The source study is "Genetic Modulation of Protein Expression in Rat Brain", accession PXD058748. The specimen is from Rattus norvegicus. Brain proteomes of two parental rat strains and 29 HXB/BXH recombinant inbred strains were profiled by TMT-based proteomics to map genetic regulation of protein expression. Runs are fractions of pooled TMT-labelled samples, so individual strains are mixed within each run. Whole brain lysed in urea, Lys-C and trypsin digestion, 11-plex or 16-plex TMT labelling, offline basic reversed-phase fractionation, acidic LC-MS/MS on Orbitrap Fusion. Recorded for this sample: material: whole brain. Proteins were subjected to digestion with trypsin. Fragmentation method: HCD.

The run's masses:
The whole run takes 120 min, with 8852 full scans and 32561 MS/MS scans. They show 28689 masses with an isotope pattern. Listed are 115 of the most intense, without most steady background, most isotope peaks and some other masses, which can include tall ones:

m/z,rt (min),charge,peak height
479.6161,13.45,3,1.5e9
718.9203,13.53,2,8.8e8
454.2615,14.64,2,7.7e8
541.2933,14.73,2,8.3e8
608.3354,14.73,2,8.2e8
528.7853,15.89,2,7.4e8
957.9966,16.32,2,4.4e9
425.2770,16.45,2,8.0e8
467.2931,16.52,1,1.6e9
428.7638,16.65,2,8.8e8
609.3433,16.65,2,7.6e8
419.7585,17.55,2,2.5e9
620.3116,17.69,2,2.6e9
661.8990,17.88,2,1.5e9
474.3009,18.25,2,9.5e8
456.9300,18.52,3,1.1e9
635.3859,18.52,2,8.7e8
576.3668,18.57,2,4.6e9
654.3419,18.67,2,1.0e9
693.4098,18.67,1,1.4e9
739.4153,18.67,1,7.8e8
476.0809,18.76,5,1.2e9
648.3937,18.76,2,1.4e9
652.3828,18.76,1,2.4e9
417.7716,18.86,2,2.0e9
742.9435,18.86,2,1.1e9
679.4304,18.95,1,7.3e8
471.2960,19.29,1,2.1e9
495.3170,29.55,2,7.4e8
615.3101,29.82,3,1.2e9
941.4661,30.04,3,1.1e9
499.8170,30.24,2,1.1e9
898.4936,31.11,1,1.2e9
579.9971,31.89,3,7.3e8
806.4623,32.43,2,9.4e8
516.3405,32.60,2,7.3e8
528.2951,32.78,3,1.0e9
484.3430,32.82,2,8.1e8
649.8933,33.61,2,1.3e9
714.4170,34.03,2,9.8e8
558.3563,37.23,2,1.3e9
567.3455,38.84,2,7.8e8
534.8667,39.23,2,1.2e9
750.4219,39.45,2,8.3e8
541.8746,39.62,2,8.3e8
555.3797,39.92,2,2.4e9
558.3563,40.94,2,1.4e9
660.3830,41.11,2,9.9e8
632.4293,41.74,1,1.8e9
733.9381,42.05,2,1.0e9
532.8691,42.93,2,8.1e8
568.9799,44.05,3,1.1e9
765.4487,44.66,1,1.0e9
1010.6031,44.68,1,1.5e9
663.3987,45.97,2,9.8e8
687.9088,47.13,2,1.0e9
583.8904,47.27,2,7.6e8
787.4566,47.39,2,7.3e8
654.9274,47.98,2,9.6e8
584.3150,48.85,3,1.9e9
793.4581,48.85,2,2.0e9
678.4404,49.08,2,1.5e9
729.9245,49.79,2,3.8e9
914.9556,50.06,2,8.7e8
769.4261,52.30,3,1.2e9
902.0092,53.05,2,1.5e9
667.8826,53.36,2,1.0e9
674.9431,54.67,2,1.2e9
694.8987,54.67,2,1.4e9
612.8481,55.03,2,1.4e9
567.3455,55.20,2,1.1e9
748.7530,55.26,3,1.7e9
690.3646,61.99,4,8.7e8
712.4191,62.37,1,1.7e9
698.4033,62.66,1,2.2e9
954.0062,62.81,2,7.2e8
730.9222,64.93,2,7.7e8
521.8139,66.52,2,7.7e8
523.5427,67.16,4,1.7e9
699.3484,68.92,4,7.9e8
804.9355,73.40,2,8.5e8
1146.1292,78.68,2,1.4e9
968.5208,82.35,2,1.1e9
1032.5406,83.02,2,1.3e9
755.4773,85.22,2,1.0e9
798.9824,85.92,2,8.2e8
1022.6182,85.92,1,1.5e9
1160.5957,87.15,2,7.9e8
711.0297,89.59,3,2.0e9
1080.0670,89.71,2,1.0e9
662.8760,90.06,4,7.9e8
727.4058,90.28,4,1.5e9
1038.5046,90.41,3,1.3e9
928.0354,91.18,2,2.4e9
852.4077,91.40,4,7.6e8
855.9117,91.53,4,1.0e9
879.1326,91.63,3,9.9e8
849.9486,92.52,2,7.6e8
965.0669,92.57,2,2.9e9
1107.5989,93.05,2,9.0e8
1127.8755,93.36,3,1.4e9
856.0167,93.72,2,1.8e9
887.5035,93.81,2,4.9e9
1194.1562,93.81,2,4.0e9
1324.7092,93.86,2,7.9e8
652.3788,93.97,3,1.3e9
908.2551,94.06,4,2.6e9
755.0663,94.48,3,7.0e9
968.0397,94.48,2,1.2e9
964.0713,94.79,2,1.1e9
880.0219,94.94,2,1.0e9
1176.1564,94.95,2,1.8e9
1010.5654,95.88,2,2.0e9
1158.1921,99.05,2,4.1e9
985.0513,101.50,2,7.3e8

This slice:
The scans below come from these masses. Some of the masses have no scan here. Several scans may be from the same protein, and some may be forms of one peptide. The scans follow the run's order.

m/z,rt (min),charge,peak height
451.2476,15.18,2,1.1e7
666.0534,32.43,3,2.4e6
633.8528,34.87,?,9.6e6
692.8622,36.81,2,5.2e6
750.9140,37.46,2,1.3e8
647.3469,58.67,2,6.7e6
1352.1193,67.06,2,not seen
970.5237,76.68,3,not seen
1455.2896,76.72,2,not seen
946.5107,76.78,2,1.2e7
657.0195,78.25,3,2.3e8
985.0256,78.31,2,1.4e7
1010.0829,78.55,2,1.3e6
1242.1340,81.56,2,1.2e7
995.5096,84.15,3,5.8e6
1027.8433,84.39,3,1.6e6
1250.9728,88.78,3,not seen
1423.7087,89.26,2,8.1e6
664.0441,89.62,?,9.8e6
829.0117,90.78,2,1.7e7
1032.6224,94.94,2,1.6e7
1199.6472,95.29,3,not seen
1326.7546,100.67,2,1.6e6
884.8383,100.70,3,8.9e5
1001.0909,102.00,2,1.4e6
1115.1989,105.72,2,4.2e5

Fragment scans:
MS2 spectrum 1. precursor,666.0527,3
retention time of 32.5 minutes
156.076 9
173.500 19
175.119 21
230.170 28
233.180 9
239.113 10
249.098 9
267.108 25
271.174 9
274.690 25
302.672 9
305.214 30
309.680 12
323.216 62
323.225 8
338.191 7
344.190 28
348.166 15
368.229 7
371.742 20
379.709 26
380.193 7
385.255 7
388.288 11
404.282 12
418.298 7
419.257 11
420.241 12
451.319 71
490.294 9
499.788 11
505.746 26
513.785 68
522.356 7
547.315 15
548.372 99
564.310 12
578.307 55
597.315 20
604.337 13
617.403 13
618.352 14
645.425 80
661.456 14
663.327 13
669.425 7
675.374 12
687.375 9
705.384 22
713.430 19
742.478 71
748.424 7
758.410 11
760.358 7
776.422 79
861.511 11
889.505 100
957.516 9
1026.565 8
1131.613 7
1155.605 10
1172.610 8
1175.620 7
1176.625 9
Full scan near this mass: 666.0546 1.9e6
Marked peaks: 451.319: y1 | 548.372: y2 | 274.690: y2^2+ | 645.425: y3 | 323.216: y3^2+ | 742.478: y4 | 371.742: y4^2+ | 419.257: b1 | 547.315: b2 | 618.352: b3 | 705.384: b4 | 776.422: b5 | 889.505: b6 | 1026.565: b7 | 513.785: b7^2+ | 1155.605: b8 | 578.307: b8^2+ | 687.375: b4-H2O | 758.410: b5-H2O | 748.424: a5 | 861.511: a6 | 239.113: internal-HE-CO | 249.098: internal-HE-H2O | 267.108: internal-HE | 380.193: internal-IHE | 305.214: intact tag
Shortlist:
#1 [+304.2071]-NQASAIHEVPPPK[+304.2071] (prob. 99%)
Source protein: Cullin-9 (Cul9, A0A0G2K652)

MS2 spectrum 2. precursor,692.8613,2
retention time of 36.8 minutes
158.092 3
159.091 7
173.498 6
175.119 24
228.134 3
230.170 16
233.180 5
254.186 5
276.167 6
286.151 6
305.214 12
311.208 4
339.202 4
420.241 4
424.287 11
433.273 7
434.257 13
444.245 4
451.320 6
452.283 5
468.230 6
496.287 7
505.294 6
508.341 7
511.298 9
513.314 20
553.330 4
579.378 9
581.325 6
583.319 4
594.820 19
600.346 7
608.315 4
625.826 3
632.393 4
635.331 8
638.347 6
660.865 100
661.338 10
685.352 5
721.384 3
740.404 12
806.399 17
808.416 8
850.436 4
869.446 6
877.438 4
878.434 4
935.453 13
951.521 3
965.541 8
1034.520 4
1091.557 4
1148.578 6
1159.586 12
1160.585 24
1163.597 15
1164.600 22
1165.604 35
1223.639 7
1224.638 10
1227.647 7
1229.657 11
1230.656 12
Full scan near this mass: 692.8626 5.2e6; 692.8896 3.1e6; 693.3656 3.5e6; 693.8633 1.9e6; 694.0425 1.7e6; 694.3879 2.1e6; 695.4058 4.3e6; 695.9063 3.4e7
Marked peaks: 175.119: y1 | 513.314: y4 | 600.346: y5 | 452.283: b1 | 581.325: b2 | 638.347: b3 | 158.092: y1-NH3 | 286.151: y2-NH3 | 496.287: y4-NH3 | 583.319: y5-NH3 | 740.404: y7-CH4SO | 869.446: y8-CH4SO | 721.384: b4-CH4SO | 808.416: b5-CH4SO | 424.287: a1 | 553.330: a2 | 660.865: parent-CH4SO^2+ | 305.214: intact tag
Shortlist:
#1 [+304.2071]-FEGM[+15.9949]SPLQR (prob. 99%)
Source protein: BolA-like protein 1 (Bola1, A0A8I6AAH7)

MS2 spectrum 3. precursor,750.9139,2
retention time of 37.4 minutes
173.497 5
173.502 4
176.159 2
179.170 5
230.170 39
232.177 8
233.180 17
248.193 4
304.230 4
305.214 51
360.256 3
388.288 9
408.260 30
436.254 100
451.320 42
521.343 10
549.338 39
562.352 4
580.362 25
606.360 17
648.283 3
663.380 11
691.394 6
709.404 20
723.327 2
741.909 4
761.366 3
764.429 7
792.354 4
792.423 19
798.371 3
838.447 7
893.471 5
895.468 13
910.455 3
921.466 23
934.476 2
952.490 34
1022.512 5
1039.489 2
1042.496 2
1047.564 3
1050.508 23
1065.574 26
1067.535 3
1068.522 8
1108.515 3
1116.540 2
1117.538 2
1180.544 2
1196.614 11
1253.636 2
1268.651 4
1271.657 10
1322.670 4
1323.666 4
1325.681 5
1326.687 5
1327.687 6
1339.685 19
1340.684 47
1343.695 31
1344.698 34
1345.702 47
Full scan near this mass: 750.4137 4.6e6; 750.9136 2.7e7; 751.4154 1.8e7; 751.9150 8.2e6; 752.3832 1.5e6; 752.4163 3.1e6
Marked peaks: 451.320: y1 | 580.362: y2 | 709.404: y3 | 838.447: y4 | 895.468: y5 | 952.490: y6 | 1065.574: y7 | 436.254: b1 | 549.338: b2 | 606.360: b3 | 663.380: b4 | 792.423: b5 | 921.466: b6 | 1050.508: b7 | 562.352: y2-H2O | 691.394: y3-H2O | 934.476: y6-H2O | 1047.564: y7-H2O | 408.260: a1 | 521.343: a2 | 764.429: a5 | 893.471: a6 | 1022.512: a7 | 741.909: parent-H2O^2+ | 305.214: intact tag
Shortlist:
#1 [+304.2071]-MLGGEEEK[+304.2071] (prob. 99%)
Source protein: Complexin-2 (Cplx2, P84087)

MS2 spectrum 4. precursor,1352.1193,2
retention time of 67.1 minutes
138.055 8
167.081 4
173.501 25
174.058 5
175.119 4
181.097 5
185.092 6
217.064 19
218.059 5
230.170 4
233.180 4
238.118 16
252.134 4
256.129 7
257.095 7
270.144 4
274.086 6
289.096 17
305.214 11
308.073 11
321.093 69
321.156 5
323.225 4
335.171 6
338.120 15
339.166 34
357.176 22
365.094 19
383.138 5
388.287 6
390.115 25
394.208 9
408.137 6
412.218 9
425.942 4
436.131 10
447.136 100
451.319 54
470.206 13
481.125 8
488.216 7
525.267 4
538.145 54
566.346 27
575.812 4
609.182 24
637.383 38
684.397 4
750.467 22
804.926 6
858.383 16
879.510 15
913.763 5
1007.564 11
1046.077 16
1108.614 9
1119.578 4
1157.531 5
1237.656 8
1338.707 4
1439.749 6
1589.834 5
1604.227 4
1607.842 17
Marked peaks: 451.319: y1 | 566.346: y2 | 637.383: y3 | 750.467: y4 | 879.510: y5 | 1007.564: y6 | 1108.614: y7 | 1237.656: y8 | 1338.707: y9 | 1439.749: y10 | 1607.842: y12 | 174.058: b1 | 321.093: b2 | 481.125: b3 | 538.145: b4 | 609.182: b5 | 1589.834: y12-H2O | 257.095: b2-CH4SO | 167.081: internal-PS-H2O | 185.092: internal-PS | 218.059: internal-C[+57.0215]G | 238.118: internal-APS-H2O | 252.134: internal-PAT-H2O | 256.129: internal-APS | 270.144: internal-PAT | 289.096: internal-C[+57.0215]GA | 308.073: internal-M[+15.9949]C[+57.0215] | 357.176: internal-PSAT | 365.094: internal-M[+15.9949]C[+57.0215]G | 436.131: internal-M[+15.9949]C[+57.0215]GA | 488.216: internal-PSATM | 305.214: intact tag
Shortlist:
#1 [+42.0106]-MM[+15.9949]C[+57.0215]GAPSATMPATTETQEIADK[+304.2071] (prob. 85%)
#2 [+42.0106]-M[+15.9949]MC[+57.0215]GAPSATMPATTETQEIADK[+304.2071] (prob. 10%)
The peaks do not settle the modification site.
Source protein: Cystatin-B (Cstb, P01041)

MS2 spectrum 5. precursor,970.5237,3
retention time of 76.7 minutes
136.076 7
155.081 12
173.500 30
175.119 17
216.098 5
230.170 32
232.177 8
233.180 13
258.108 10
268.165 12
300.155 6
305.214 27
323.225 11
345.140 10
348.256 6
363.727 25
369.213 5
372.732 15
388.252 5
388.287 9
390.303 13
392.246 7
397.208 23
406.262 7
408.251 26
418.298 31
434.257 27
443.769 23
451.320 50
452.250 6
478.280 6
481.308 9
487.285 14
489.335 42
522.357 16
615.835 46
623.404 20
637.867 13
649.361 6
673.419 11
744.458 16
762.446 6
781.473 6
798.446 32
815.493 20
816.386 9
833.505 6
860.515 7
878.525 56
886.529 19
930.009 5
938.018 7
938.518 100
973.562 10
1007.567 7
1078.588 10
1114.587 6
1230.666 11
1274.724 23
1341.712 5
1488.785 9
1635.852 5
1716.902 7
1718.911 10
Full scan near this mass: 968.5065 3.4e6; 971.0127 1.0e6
Marked peaks: 451.320: y1 | 522.357: y2 | 623.404: y3 | 781.473: y5 | 878.525: y6 | 1007.567: y7 | 1274.724: y10 | 637.867: y10^2+ | 418.298: b1 | 489.335: b2 | 673.419: b4 | 744.458: b5 | 815.493: b6 | 886.529: b7 | 973.562: b8 | 1230.666: b10 | 1635.852: b13 | 860.515: y6-H2O | 390.303: a1 | 268.165: internal-PGL | 300.155: internal-GLE | 345.140: internal-SQE | 397.208: internal-EPGL | 136.076: Imm-Y | 305.214: intact tag
Shortlist:
#1 [+304.2071]-IAPSAAASQELYEPGLEPSATAK[+304.2071] (prob. 90%)
Source protein: Spectrin repeat containing nuclear envelope protein 1 (Syne1, A0ABK0LEP2)

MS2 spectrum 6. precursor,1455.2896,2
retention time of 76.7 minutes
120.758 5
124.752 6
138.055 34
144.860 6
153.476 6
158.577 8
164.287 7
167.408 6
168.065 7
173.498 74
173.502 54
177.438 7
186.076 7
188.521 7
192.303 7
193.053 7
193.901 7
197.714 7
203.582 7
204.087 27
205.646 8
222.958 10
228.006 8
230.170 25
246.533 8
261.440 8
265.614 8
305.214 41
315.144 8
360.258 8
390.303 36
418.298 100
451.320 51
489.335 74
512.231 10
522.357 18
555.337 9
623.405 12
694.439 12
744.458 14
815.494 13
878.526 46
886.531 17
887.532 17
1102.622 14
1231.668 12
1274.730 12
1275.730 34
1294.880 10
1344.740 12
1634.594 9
Same neutral mass as scan 5, at another charge and at about the same time. Shared peaks include that scan's b5, b6, b7, y1, y2, y3, y6 and y10.
Marked peaks: 451.320: y1 | 522.357: y2 | 623.405: y3 | 694.439: y4 | 878.526: y6 | 1274.730: y10 | 418.298: b1 | 489.335: b2 | 744.458: b5 | 815.494: b6 | 886.531: b7 | 390.303: a1 | 305.214: intact tag | 887.532: b7 13C
Shortlist:
#1 [+304.2071]-IAPSAAASQELYEPGLEPSATAK[+304.2071] (prob. 99%)
Source protein: Spectrin repeat containing nuclear envelope protein 1 (Syne1, A0ABK0LEP2)

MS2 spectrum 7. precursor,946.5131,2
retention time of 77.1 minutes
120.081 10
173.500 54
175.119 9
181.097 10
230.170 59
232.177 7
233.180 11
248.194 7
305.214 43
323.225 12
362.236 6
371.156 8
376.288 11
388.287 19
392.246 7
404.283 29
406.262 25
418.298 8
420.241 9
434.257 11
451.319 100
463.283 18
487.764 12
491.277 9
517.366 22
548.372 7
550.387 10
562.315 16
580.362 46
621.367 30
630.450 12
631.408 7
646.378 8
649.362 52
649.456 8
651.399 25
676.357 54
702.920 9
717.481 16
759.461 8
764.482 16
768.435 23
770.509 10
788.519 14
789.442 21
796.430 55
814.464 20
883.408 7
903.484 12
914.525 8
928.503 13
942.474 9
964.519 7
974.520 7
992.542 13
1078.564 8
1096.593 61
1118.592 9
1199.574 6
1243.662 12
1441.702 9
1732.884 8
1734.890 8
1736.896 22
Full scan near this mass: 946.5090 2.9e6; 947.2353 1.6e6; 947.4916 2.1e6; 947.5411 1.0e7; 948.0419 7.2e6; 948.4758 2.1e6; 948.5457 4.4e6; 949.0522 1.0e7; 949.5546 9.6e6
Marked peaks: 451.319: y1 | 580.362: y2 | 651.399: y3 | 814.464: y4 | 928.503: y5 | 1096.593: y7 | 1243.662: y8 | 406.262: b1 | 463.283: b2 | 649.362: b3 | 796.430: b4 | 964.519: b6 | 1078.564: b7 | 1441.702: b10 | 621.367: a3 | 768.435: a4 | 120.081: Imm-F | 305.214: intact tag
Shortlist:
#1 [+304.2071]-TGWFPANYAEK[+304.2071] (prob. 99%)
Source protein: Intersectin-1 (Itsn1, Q9WVE9)

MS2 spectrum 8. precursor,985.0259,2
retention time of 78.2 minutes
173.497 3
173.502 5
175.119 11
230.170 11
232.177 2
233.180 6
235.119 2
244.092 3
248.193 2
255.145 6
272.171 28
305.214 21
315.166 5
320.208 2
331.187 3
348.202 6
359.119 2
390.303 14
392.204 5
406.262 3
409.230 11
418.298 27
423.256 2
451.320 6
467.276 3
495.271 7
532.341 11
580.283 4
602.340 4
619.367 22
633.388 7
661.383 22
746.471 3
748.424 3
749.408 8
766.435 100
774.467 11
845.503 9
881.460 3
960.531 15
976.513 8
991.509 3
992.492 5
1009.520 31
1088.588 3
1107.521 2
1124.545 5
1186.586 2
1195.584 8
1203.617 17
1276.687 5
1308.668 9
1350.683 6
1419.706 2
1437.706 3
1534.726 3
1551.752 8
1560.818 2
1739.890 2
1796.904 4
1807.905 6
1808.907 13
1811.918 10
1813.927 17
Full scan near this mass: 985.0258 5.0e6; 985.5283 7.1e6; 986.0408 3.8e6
Marked peaks: 175.119: y1 | 272.171: y2 | 409.230: y3 | 619.367: y5 | 766.435: y6 | 881.460: y7 | 1009.520: y8 | 1124.545: y9 | 1195.584: y10 | 1308.668: y11 | 1437.706: y12 | 1551.752: y13 | 418.298: b1 | 532.341: b2 | 661.383: b3 | 774.467: b4 | 845.503: b5 | 960.531: b6 | 1088.588: b7 | 1203.617: b8 | 1350.683: b9 | 1560.818: b11 | 255.145: y2-NH3 | 392.204: y3-NH3 | 602.340: y5-NH3 | 749.408: y6-NH3 | 991.509: y8-H2O | 992.492: y8-NH3 | 1107.521: y9-NH3 | 1419.706: y12-H2O | 1534.726: y13-NH3 | 1186.586: b8-NH3 | 390.303: a1 | 633.388: a3 | 746.471: a4 | 976.513: parent-NH3^2+ | 235.119: internal-HP | 244.092: internal-NE | 348.202: internal-PLH | 359.119: internal-DQD | 495.271: internal-FPLH | 305.214: intact tag
Shortlist:
#1 [+304.2071]-LNELADQDFPLHPR (prob. 99%)
Source protein: Tripartite motif-containing protein 2 (Trim2, D3ZQG6)

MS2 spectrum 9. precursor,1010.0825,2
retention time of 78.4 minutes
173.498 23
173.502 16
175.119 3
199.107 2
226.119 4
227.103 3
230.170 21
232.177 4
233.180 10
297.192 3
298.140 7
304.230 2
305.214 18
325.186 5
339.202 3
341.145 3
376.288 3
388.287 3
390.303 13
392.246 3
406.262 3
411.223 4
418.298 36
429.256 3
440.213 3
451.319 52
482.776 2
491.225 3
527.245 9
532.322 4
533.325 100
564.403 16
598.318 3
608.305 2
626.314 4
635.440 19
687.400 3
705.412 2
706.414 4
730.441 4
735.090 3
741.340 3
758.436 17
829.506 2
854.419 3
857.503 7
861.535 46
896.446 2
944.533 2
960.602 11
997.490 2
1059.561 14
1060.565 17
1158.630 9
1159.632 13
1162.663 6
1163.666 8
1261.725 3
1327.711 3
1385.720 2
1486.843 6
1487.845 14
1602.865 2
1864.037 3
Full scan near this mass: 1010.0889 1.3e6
Marked peaks: 451.319: y1 | 564.403: y2 | 635.440: y3 | 861.535: y5 | 960.602: y6 | 1162.663: y8 | 1261.725: y9 | 1486.843: y12 | 418.298: b1 | 533.325: b2 | 687.400: b4 | 758.436: b5 | 857.503: b6 | 944.533: b7 | 1059.561: b8 | 1158.630: b9 | 390.303: a1 | 730.441: a5 | 829.506: a6 | 199.107: internal-PE-CO | 226.119: internal-PGA | 227.103: internal-PE | 298.140: internal-PEA | 325.186: internal-PGAV | 341.145: internal-DPGA | 411.223: internal-PEAI | 527.245: internal-PGAVSD | 305.214: intact tag | 1060.565: b8 13C
Shortlist:
#1 [+304.2071]-LDPGAVSDVPEAIK[+304.2071] (prob. 99%)
Source protein: Phosphatidylinositol 4-kinase alpha (Pi4ka, O08662)

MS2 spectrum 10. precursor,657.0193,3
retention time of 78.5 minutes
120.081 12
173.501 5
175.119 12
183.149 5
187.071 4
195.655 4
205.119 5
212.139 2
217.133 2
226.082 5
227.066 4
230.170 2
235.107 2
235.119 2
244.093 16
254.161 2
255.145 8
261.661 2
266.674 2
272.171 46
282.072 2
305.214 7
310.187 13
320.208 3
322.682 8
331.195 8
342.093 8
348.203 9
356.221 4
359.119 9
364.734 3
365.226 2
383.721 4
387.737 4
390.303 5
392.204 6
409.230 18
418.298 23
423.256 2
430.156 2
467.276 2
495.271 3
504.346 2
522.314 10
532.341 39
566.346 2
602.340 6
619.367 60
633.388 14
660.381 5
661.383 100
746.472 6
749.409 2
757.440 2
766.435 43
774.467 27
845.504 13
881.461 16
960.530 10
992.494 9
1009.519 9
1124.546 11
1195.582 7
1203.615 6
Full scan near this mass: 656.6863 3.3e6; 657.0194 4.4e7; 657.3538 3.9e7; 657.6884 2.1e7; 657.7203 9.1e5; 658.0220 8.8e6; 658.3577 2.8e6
The same neutral mass as scan 8, at another charge and at about the same time. The peaks in common include that scan's y2, y3, y5, y6, y7, y8, y9 and y10.
Marked peaks: 175.119: y1 | 272.171: y2 | 409.230: y3 | 205.119: y3^2+ | 522.314: y4 | 261.661: y4^2+ | 619.367: y5 | 310.187: y5^2+ | 766.435: y6 | 383.721: y6^2+ | 881.461: y7 | 1009.519: y8 | 1124.546: y9 | 1195.582: y10 | 418.298: b1 | 532.341: b2 | 661.383: b3 | 774.467: b4 | 845.504: b5 | 960.530: b6 | 1203.615: b8 | 254.161: y2-H2O | 255.145: y2-NH3 | 392.204: y3-NH3 | 602.340: y5-NH3 | 749.409: y6-NH3 | 992.494: y8-NH3 | 757.440: b4-NH3 | 390.303: a1 | 504.346: a2 | 633.388: a3 | 746.472: a4 | 187.071: internal-AD | 226.082: internal-NE-H2O | 235.119: internal-HP | 244.093: internal-NE | 348.203: internal-PLH | 359.119: internal-DQD | 430.156: internal-ADQD | 495.271: internal-FPLH | 120.081: Imm-F | 305.214: intact tag
Shortlist:
#1 [+304.2071]-LNELADQDFPLHPR (prob. 99%)
Source protein: Tripartite motif-containing protein 2 (Trim2, D3ZQG6)

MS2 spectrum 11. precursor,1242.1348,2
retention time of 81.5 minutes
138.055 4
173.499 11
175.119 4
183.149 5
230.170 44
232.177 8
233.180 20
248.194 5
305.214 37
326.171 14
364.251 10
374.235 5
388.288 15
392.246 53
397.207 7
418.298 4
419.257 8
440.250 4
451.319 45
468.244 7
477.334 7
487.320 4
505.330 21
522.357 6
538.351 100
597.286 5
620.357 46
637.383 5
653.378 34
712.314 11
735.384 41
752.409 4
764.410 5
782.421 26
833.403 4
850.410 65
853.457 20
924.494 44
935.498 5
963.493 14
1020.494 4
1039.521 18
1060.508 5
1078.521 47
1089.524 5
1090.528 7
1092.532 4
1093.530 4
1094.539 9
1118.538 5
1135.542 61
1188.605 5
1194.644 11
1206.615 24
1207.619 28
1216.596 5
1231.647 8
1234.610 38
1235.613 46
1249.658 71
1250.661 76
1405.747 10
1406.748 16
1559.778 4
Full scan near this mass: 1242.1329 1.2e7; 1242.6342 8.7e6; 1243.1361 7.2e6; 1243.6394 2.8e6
Marked peaks: 451.319: y1 | 538.351: y2 | 653.378: y3 | 782.421: y4 | 853.457: y5 | 924.494: y6 | 1039.521: y7 | 1249.658: y9 | 1405.747: y11 | 392.246: b1 | 505.330: b2 | 620.357: b3 | 735.384: b4 | 850.410: b5 | 963.493: b6 | 1078.521: b7 | 1135.542: b8 | 1234.610: b9 | 1559.778: b12 | 764.410: y4-H2O | 1231.647: y9-H2O | 487.320: b2-H2O | 1060.508: b7-H2O | 1216.596: b9-H2O | 364.251: a1 | 477.334: a2 | 935.498: a6 | 1206.615: a9 | 326.171: internal-PLD | 397.207: internal-PLDA | 468.244: internal-PLDAA | 597.286: internal-PLDAAE | 305.214: intact tag | 1207.619: a9 13C | 1235.613: b9 13C | 1250.661: y9 13C | 1406.748: y11 13C
Shortlist:
#1 [+304.2071]-SLDDDLDGVPLDAAEDSK[+304.2071] (prob. 99%)
Source protein: U2 snRNP-associated SURP motif-containing protein (U2surp, A0A8I5ZXP5)

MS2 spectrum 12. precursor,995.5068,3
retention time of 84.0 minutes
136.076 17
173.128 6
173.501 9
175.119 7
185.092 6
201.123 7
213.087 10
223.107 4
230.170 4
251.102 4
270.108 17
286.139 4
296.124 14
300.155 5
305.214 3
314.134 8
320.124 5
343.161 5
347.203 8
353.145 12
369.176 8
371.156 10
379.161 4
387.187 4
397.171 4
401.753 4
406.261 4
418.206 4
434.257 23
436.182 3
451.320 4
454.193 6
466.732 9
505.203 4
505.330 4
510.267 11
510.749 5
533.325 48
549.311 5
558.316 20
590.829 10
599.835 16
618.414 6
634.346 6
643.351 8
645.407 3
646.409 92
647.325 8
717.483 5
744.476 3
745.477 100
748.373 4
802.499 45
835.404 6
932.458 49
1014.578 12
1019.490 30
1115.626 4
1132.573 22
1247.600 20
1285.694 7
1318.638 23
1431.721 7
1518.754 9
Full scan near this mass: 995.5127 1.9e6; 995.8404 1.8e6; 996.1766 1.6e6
Marked peaks: 175.119: y1 | 347.203: y3 | 510.267: y4 | 647.325: y5 | 748.373: y6 | 835.404: y7 | 418.206: y7^2+ | 932.458: y8 | 466.732: y8^2+ | 1019.490: y9 | 1132.573: y10 | 1247.600: y11 | 1318.638: y12 | 1431.721: y13 | 1518.754: y14 | 434.257: b1 | 533.325: b2 | 646.409: b3 | 745.477: b4 | 802.499: b5 | 1014.578: b7 | 1115.626: b8 | 1285.694: b10-H2O | 406.261: a1 | 505.330: a2 | 618.414: a3 | 717.483: a4 | 173.128: internal-SL-CO | 185.092: internal-SP | 201.123: internal-SL | 213.087: internal-PD | 223.107: internal-SY-CO | 251.102: internal-SY | 270.108: internal-GPD | 286.139: internal-PST | 296.124: internal-PDT-H2O | 300.155: internal-LAD | 314.134: internal-PDT | 369.176: internal-VGPD | 371.156: internal-GPDT | 387.187: internal-SLAD | 136.076: Imm-Y | 305.214: intact tag
Shortlist:
#1 [+304.2071]-EVIVGPDTTSYSLADLSPSTHYTAR (prob. 99%)
Source protein: Tenascin (Tnc, A0A8I6ARC1)

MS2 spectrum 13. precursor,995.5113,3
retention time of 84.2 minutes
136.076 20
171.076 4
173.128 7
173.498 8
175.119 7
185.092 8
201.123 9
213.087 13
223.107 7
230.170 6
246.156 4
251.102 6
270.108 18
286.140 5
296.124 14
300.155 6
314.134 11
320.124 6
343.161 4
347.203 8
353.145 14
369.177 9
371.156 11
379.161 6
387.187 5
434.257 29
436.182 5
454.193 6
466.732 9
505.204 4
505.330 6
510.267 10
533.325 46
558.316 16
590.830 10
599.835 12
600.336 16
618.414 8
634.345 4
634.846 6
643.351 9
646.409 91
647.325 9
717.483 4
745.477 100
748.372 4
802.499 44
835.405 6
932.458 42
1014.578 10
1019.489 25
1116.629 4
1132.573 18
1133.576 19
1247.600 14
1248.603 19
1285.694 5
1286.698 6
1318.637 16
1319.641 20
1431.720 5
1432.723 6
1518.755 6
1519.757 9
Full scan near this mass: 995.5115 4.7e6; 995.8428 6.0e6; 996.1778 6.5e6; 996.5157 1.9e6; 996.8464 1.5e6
The same precursor as scan 12 and at about the same time. Shared peaks include that scan's y8, y8^2+, y9, y10, y11, y12, y13 and y14.
Marked peaks: 175.119: y1 | 246.156: y2 | 347.203: y3 | 510.267: y4 | 647.325: y5 | 748.372: y6 | 835.405: y7 | 932.458: y8 | 466.732: y8^2+ | 1019.489: y9 | 1132.573: y10 | 1247.600: y11 | 1318.637: y12 | 1431.720: y13 | 1518.755: y14 | 434.257: b1 | 533.325: b2 | 646.409: b3 | 745.477: b4 | 802.499: b5 | 1014.578: b7 | 1285.694: b10-H2O | 505.330: a2 | 618.414: a3 | 717.483: a4 | 173.128: internal-SL-CO | 185.092: internal-SP | 201.123: internal-SL | 213.087: internal-PD | 223.107: internal-SY-CO | 251.102: internal-SY | 270.108: internal-GPD | 286.140: internal-PST | 296.124: internal-PDT-H2O | 300.155: internal-LAD | 314.134: internal-PDT | 369.177: internal-VGPD | 371.156: internal-GPDT | 387.187: internal-SLAD | 136.076: Imm-Y | 1133.576: y10 13C | 1248.603: y11 13C | 1286.698: b10-H2O 13C | 1319.641: y12 13C | 1432.723: y13 13C | 1519.757: y14 13C
Shortlist:
#1 [+304.2071]-EVIVGPDTTSYSLADLSPSTHYTAR (prob. 99%)
Source protein: Tenascin (Tnc, A0A8I6ARC1)

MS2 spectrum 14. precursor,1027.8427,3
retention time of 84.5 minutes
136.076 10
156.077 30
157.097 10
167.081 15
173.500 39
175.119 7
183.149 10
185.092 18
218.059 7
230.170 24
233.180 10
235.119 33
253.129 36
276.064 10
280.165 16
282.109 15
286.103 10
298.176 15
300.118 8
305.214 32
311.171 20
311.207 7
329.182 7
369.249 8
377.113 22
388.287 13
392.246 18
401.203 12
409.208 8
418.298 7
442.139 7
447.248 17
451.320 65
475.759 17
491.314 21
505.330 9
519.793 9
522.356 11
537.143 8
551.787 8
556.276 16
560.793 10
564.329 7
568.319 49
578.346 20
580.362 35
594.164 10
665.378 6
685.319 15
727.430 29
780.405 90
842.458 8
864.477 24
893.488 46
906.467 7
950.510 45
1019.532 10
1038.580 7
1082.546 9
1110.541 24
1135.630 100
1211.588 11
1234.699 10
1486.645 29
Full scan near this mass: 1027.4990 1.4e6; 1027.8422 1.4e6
Marked peaks: 451.320: y1 | 580.362: y2 | 727.430: y3 | 842.458: y4 | 551.787: y6^2+ | 392.246: b1 | 491.314: b2 | 578.346: b3 | 665.378: b4 | 780.405: b5 | 893.488: b6 | 950.510: b7 | 1110.541: b8 | 1211.588: b9 | 1486.645: b11 | 1038.580: y6-CH4SO | 519.793: y6-CH4SO^2+ | 1135.630: y7-CH4SO | 1234.699: y8-CH4SO | 1082.546: a8 | 280.165: internal-PSI-H2O | 282.109: internal-DPS-H2O | 298.176: internal-PSI | 300.118: internal-DPS | 377.113: internal-TC[+57.0215]D | 537.143: internal-C[+57.0215]TC[+57.0215]D | 305.214: intact tag
Shortlist:
#1 [+304.2071]-SVSSDLGC[+57.0215]TC[+57.0215]DPSIVPIM[+15.9949]DFEK[+304.2071] (prob. 99%)
Source protein: Ectonucleotide pyrophosphatase/phosphodiesterase family member 1 (Enpp1, Q924C3)

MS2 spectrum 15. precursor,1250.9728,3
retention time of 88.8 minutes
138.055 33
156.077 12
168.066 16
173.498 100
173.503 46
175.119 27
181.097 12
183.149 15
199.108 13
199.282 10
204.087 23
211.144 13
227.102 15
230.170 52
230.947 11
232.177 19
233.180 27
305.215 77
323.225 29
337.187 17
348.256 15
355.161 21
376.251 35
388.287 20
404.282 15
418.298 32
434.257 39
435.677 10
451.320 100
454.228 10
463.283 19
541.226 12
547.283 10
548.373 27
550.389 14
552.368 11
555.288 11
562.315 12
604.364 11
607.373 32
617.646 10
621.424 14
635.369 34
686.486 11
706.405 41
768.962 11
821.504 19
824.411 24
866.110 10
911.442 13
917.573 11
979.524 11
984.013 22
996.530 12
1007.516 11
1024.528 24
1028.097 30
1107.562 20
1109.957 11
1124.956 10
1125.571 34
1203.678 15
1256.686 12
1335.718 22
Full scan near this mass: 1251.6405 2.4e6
Marked peaks: 451.320: y1 | 434.257: b1 | 562.315: b2 | 824.411: b4 | 911.442: b5 | 1024.528: b6 | 1125.571: b7 | 1335.718: b9 | 607.373: y3-H2O | 821.504: y5-CH4SO | 996.530: y6-H2O | 1107.562: b7-H2O | 355.161: internal-PEQ | 541.226: internal-PEQEG | 305.215: intact tag
Shortlist:
#1 [+304.2071]-EQFDSLTPLPEQEGPTTGTVGTFELM[+15.9949]SSK[+304.2071] (prob. 90%)
Source protein: Rap guanine nucleotide exchange factor 4 (Rapgef4, Q9Z1C7)

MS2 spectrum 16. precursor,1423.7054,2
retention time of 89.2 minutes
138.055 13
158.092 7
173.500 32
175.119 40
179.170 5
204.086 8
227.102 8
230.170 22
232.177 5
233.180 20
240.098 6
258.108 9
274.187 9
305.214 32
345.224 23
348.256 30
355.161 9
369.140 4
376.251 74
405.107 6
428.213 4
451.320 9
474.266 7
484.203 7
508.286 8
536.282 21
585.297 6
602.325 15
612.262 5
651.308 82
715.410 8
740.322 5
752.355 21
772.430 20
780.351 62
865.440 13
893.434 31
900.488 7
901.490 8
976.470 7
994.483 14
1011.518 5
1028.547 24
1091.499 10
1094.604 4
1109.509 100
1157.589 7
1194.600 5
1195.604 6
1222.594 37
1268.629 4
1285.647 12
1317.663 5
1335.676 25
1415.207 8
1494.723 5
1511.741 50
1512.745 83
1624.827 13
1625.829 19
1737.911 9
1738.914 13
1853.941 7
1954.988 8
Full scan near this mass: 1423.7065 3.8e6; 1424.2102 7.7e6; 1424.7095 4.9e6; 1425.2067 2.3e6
Marked peaks: 175.119: y1 | 274.187: y2 | 345.224: y3 | 474.266: y4 | 602.325: y5 | 715.410: y6 | 772.430: y7 | 900.488: y8 | 1028.547: y9 | 1157.589: y10 | 1285.647: y11 | 1511.741: y13 | 1624.827: y14 | 1737.911: y15 | 376.251: b1 | 536.282: b2 | 651.308: b3 | 780.351: b4 | 893.434: b5 | 994.483: b6 | 1109.509: b7 | 1222.594: b8 | 1335.676: b9 | 158.092: y1-NH3 | 585.297: y5-NH3 | 1011.518: y9-NH3 | 1268.629: y11-NH3 | 1494.723: y13-NH3 | 976.470: b6-H2O | 1091.499: b7-H2O | 1317.663: b9-H2O | 348.256: a1 | 508.286: a2 | 752.355: a4 | 865.440: a5 | 1194.600: a8 | 1415.207: parent-NH3^2+ | 227.102: internal-PE | 240.098: internal-EQ-H2O | 258.108: internal-EQ | 355.161: internal-PEQ | 405.107: internal-C[+57.0215]DE | 428.213: internal-GLQE | 484.203: internal-PEQE | 612.262: internal-PEQEQ | 740.322: internal-PEQEQQ | 305.214: intact tag | 901.490: y8 13C | 1195.604: a8 13C | 1512.745: y13 13C | 1625.829: y14 13C | 1738.914: y15 13C
Shortlist:
#1 [+304.2071]-AC[+57.0215]DELTDILPEQEQQGLQEAVR (prob. 99%)
Source protein: Spectrin repeat containing nuclear envelope protein 1 (Syne1, A0ABK0LEP2)

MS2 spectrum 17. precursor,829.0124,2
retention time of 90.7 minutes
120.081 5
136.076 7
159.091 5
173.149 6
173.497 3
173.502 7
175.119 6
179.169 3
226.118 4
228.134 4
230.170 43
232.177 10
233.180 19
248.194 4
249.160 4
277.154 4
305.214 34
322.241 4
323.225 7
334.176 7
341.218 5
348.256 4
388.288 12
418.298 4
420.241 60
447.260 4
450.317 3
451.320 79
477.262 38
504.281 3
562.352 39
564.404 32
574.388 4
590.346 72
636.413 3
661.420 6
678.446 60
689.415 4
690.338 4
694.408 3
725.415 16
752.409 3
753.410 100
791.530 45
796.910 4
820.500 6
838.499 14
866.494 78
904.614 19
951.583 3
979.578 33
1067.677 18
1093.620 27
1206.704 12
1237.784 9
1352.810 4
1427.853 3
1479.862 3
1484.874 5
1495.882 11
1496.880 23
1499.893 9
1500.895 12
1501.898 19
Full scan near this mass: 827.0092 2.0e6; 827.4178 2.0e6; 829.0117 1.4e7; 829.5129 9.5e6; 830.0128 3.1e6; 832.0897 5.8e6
Marked peaks: 451.320: y1 | 564.404: y2 | 678.446: y3 | 791.530: y4 | 904.614: y5 | 418.298: b1 | 753.410: b4 | 866.494: b5 | 979.578: b6 | 1093.620: b7 | 1206.704: b8 | 661.420: y3-NH3 | 689.415: b4-CH4SO | 725.415: a4 | 838.499: a5 | 951.583: a6 | 820.500: parent-NH3^2+ | 228.134: internal-LN | 341.218: internal-LLN | 305.214: intact tag
Shortlist:
#1 [+304.2071]-ISM[+15.9949]TLLNIK[+304.2071] (prob. 98%)
Source protein: Centrosomal protein 152 (Predicted) (Cep152_predicted, A6HPX1)

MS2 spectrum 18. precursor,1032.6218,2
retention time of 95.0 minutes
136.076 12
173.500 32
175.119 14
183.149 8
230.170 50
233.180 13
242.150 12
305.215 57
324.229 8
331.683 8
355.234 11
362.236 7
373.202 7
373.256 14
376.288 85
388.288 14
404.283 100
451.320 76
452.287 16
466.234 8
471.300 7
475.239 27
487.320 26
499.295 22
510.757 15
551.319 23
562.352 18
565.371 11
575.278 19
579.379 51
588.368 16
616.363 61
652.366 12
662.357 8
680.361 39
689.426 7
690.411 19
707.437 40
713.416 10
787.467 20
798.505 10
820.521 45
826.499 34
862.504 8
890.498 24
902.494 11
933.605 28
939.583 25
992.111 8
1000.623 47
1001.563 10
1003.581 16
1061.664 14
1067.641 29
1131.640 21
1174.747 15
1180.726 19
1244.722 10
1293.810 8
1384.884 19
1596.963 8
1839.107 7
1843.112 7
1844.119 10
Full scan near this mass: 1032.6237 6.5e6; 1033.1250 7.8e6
Marked peaks: 451.320: y1 | 579.379: y2 | 707.437: y3 | 820.521: y4 | 933.605: y5 | 1061.664: y6 | 1174.747: y7 | 1384.884: y9 | 404.283: b1 | 551.319: b2 | 680.361: b3 | 890.498: b5 | 1003.581: b6 | 1131.640: b7 | 1244.722: b8 | 562.352: y2-NH3 | 689.426: y3-H2O | 690.411: y3-NH3 | 1596.963: y11-CH4SO | 487.320: b2-CH4SO | 616.363: b3-CH4SO | 713.416: b4-CH4SO | 826.499: b5-CH4SO | 939.583: b6-CH4SO | 1067.641: b7-CH4SO | 1180.726: b8-CH4SO | 1293.810: b9-CH4SO | 376.288: a1 | 652.366: a3 | 862.504: a5 | 1000.623: parent-CH4SO^2+ | 242.150: internal-LQ | 324.229: internal-PIL | 355.234: internal-ILQ | 452.287: internal-PILQ | 565.371: internal-PILQI | 305.215: intact tag
Shortlist:
#1 [+304.2071]-VM[+15.9949]EPILQILQQK[+304.2071] (prob. 99%)
Source protein: Phosphatidylinositol 4-kinase alpha (Pi4ka, O08662)

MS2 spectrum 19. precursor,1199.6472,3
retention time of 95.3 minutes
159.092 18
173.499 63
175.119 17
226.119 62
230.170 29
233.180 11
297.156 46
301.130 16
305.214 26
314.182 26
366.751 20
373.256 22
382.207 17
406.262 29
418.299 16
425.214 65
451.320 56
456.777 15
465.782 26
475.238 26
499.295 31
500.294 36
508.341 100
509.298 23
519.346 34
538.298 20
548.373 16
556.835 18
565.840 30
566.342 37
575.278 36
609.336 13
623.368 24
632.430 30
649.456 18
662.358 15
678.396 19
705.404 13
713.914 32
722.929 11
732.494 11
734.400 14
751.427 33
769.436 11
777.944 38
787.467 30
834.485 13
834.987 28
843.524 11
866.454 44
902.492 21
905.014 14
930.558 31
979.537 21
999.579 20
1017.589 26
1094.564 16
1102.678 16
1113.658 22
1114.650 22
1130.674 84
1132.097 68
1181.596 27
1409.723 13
Marked peaks: 451.320: y1 | 508.341: y2 | 623.368: y3 | 751.427: y4 | 866.454: y5 | 979.537: y6 | 1094.564: y7 | 1181.596: y8 | 1409.723: y23^2+ | 406.262: b1 | 519.346: b2 | 632.430: b3 | 734.400: y4-NH3 | 425.214: y5-NH3^2+ | 843.524: b5-CH4SO | 930.558: b6-CH4SO | 1017.589: b7-CH4SO | 1130.674: b8-CH4SO | 297.156: internal-PQA | 538.298: internal-PQAQL | 609.336: internal-PQAQLA | 159.092: Imm-W | 305.214: intact tag
Shortlist:
#1 [+304.2071]-TILM[+15.9949]QSSLPQAQLASIWNLSDIDQDGK[+304.2071] (prob. 90%)
Source protein: Intersectin-1 (Itsn1, Q9WVE9)

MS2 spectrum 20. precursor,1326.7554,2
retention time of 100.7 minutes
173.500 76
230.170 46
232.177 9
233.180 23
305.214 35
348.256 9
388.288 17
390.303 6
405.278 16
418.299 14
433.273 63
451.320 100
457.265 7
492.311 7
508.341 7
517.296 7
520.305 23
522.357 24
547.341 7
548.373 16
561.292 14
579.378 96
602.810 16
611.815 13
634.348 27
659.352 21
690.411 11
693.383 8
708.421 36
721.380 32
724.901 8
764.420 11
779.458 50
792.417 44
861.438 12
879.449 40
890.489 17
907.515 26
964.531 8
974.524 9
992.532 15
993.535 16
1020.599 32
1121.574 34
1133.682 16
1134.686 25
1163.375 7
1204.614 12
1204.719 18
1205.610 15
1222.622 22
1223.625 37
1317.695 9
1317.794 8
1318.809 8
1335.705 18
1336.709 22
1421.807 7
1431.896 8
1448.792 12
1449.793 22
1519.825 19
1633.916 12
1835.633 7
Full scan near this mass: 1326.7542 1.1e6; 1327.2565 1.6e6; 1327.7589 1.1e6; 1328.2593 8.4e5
Marked peaks: 451.320: y1 | 522.357: y2 | 579.378: y3 | 708.421: y4 | 779.458: y5 | 907.515: y6 | 1020.599: y7 | 1133.682: y8 | 1204.719: y9 | 1317.794: y10 | 433.273: b1 | 520.305: b2 | 634.348: b3 | 721.380: b4 | 792.417: b5 | 879.449: b6 | 992.532: b7 | 1121.574: b8 | 1222.622: b9 | 1335.705: b10 | 1448.792: b11 | 1519.825: b12 | 690.411: y4-H2O | 890.489: y6-NH3 | 861.438: b6-H2O | 974.524: b7-H2O | 1204.614: b9-H2O | 1317.695: b10-H2O | 405.278: a1 | 492.311: a2 | 693.383: a4 | 764.420: a5 | 964.531: a7 | 457.265: internal-LETL | 305.214: intact tag | 993.535: b7 13C | 1205.610: b9-H2O 13C | 1336.709: b10 13C
Shortlist:
#1 [+304.2071]-QSNSASLETLLALLQAEGAK[+304.2071] (prob. 99%)
Source protein: VPS37B subunit of ESCRT-I (Vps37b, A0A8I6ACY9)

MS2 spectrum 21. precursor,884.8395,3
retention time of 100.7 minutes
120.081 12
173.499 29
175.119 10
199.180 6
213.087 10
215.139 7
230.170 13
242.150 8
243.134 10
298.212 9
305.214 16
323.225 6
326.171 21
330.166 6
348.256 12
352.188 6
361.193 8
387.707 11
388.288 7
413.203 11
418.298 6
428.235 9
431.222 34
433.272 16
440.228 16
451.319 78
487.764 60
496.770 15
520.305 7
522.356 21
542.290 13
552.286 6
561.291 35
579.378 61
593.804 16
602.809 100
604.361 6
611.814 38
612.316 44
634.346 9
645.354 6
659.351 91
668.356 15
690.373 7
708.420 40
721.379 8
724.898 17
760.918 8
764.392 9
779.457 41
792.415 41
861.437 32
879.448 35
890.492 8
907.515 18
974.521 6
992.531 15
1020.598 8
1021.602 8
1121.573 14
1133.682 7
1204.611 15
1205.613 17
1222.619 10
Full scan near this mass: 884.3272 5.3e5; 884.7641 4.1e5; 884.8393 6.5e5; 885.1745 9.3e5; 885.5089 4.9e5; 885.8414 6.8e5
The same neutral mass as scan 20, in a different charge state and at about the same time. The peaks in common include scan 20's y1, y2, y3, y4, y5, y6, y7 and y8.
Marked peaks: 451.319: y1 | 522.356: y2 | 579.378: y3 | 708.420: y4 | 779.457: y5 | 907.515: y6 | 1020.598: y7 | 1133.682: y8 | 433.272: b1 | 520.305: b2 | 634.346: b3 | 721.379: b4 | 792.415: b5 | 879.448: b6 | 992.531: b7 | 1121.573: b8 | 1222.619: b9 | 890.492: y6-NH3 | 861.437: b6-H2O | 974.521: b7-H2O | 1204.611: b9-H2O | 298.212: internal-LLA | 330.166: internal-SLE | 305.214: intact tag | 1021.602: y7 13C | 1205.613: b9-H2O 13C
Shortlist:
#1 [+304.2071]-QSNSASLETLLALLQAEGAK[+304.2071] (prob. 99%)
Source protein: VPS37B subunit of ESCRT-I (Vps37b, A0A8I6ACY9)

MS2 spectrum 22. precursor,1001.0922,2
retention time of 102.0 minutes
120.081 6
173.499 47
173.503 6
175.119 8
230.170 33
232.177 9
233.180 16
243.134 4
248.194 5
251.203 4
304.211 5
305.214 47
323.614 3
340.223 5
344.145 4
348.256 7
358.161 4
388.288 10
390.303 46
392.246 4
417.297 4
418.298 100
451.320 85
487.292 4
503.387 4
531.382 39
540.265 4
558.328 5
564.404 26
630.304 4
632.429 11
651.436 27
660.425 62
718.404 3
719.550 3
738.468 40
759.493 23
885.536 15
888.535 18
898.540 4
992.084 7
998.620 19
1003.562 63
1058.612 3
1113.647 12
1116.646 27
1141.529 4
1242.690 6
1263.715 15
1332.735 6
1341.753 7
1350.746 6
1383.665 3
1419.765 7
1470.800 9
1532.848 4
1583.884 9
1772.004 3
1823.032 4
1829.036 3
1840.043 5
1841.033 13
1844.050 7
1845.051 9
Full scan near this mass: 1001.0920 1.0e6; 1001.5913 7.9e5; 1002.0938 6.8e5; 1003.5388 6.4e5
Marked peaks: 451.320: y1 | 564.404: y2 | 651.436: y3 | 738.468: y4 | 885.536: y5 | 998.620: y6 | 1113.647: y7 | 1242.690: y8 | 1341.753: y9 | 1470.800: y10 | 1583.884: y11 | 418.298: b1 | 531.382: b2 | 660.425: b3 | 759.493: b4 | 888.535: b5 | 1003.562: b6 | 1116.646: b7 | 1263.715: b8 | 1350.746: b9 | 1332.735: b9-H2O | 1419.765: b10-H2O | 1532.848: b11-H2O | 390.303: a1 | 503.387: a2 | 632.429: a3 | 992.084: parent-H2O^2+ | 243.134: internal-LE | 344.145: internal-VED | 358.161: internal-EVE | 120.081: Imm-F | 305.214: intact tag
Shortlist:
#1 [+304.2071]-ILEVEDLFSSLK[+304.2071] (prob. 99%)
Source protein: Protein PALS1 (Pals1, B4F7E7)

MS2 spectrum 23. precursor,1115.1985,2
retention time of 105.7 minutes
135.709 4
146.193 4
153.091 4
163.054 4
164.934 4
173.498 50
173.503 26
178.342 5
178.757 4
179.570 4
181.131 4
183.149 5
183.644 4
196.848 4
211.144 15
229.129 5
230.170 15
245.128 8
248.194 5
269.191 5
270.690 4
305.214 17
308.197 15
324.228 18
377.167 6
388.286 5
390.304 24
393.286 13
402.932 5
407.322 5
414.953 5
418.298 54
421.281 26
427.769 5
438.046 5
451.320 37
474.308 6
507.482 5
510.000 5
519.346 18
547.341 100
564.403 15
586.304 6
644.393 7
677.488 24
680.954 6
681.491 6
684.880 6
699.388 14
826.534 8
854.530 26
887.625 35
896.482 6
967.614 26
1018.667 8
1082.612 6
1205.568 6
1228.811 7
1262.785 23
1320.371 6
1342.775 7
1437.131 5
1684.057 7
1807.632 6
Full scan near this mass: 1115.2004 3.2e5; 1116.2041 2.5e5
Marked peaks: 451.320: y1 | 564.403: y2 | 677.488: y3 | 887.625: y5 | 1018.667: y6 | 1262.785: y8 | 418.298: b1 | 547.341: b2 | 644.393: b3 | 854.530: b5 | 967.614: b6 | 1342.775: b9 | 390.304: a1 | 519.346: a2 | 826.534: a5 | 183.149: internal-PL-CO | 211.144: internal-PL | 245.128: internal-PF | 308.197: internal-PPL | 324.228: internal-PLI | 421.281: internal-PPLI | 586.304: internal-PFMPL | 699.388: internal-PLIPFM | 305.214: intact tag
Shortlist:
#1 [+304.2071]-LEPPLIPFMPLLIK[+304.2071] (prob. 99%)
Source protein: Rap guanine nucleotide exchange factor 4 (Rapgef4, Q9Z1C7)

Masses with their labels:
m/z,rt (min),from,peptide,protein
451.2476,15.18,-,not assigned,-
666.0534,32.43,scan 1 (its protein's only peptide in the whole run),[+304.2071]-NQASAIHEVPPPK[+304.2071],Cul9 (rests on one peptide)
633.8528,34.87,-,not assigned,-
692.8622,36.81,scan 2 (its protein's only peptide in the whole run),[+304.2071]-FEGM[+15.9949]SPLQR,Bola1 (rests on one peptide)
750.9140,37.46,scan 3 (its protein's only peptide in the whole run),[+304.2071]-MLGGEEEK[+304.2071],Cplx2 (rests on one peptide)
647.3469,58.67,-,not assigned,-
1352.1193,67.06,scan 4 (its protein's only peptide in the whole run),[+42.0106]-MM[+15.9949]C[+57.0215]GAPSATMPATTETQEIADK[+304.2071] (site uncertain),Cstb (rests on one peptide)
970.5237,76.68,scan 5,[+304.2071]-IAPSAAASQELYEPGLEPSATAK[+304.2071],Syne1
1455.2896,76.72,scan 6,[+304.2071]-IAPSAAASQELYEPGLEPSATAK[+304.2071],Syne1
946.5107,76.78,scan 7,[+304.2071]-TGWFPANYAEK[+304.2071],Itsn1
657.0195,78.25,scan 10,[+304.2071]-LNELADQDFPLHPR,Trim2
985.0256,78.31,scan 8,[+304.2071]-LNELADQDFPLHPR,Trim2
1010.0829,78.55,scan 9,[+304.2071]-LDPGAVSDVPEAIK[+304.2071],Pi4ka
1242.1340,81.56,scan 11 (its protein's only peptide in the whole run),[+304.2071]-SLDDDLDGVPLDAAEDSK[+304.2071],U2surp (rests on one peptide)
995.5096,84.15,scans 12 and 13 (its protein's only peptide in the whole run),[+304.2071]-EVIVGPDTTSYSLADLSPSTHYTAR,Tnc (rests on one peptide)
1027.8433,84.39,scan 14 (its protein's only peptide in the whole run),[+304.2071]-SVSSDLGC[+57.0215]TC[+57.0215]DPSIVPIM[+15.9949]DFEK[+304.2071],Enpp1 (rests on one peptide)
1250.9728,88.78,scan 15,[+304.2071]-EQFDSLTPLPEQEGPTTGTVGTFELM[+15.9949]SSK[+304.2071],Rapgef4
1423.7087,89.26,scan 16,[+304.2071]-AC[+57.0215]DELTDILPEQEQQGLQEAVR,Syne1
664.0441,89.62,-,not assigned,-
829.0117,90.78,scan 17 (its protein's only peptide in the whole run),[+304.2071]-ISM[+15.9949]TLLNIK[+304.2071],Centrosomal protein 152 (Predicted) (A6HPX1) (rests on one peptide)
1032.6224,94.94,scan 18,[+304.2071]-VM[+15.9949]EPILQILQQK[+304.2071],Pi4ka
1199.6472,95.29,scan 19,[+304.2071]-TILM[+15.9949]QSSLPQAQLASIWNLSDIDQDGK[+304.2071],Itsn1
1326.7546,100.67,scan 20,[+304.2071]-QSNSASLETLLALLQAEGAK[+304.2071],Vps37b
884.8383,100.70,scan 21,[+304.2071]-QSNSASLETLLALLQAEGAK[+304.2071],Vps37b
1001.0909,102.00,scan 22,[+304.2071]-ILEVEDLFSSLK[+304.2071],Pals1
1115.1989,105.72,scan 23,[+304.2071]-LEPPLIPFMPLLIK[+304.2071],Rapgef4

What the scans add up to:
- Scans 5, 6 and 16: 2 peptides of Spectrin repeat containing nuclear envelope protein 1 (Syne1, A0ABK0LEP2). These scans cover residues 971-992 and 5917-5939 of its 8820 residues.
- Scans 7 and 19: 2 peptides of Intersectin-1 (Itsn1, Q9WVE9). These scans cover residues 247-273 and 785-795 of its 1713 residues.
- Scans 9 and 18: 2 peptides of Phosphatidylinositol 4-kinase alpha (Pi4ka, O08662). These scans cover residues 627-638 and 1572-1585 of its 2096 residues.
- Scans 15 and 23: 2 peptides of Rap guanine nucleotide exchange factor 4 (Rapgef4, Q9Z1C7). These scans cover residues 171-199 and 341-354 of its 436 residues.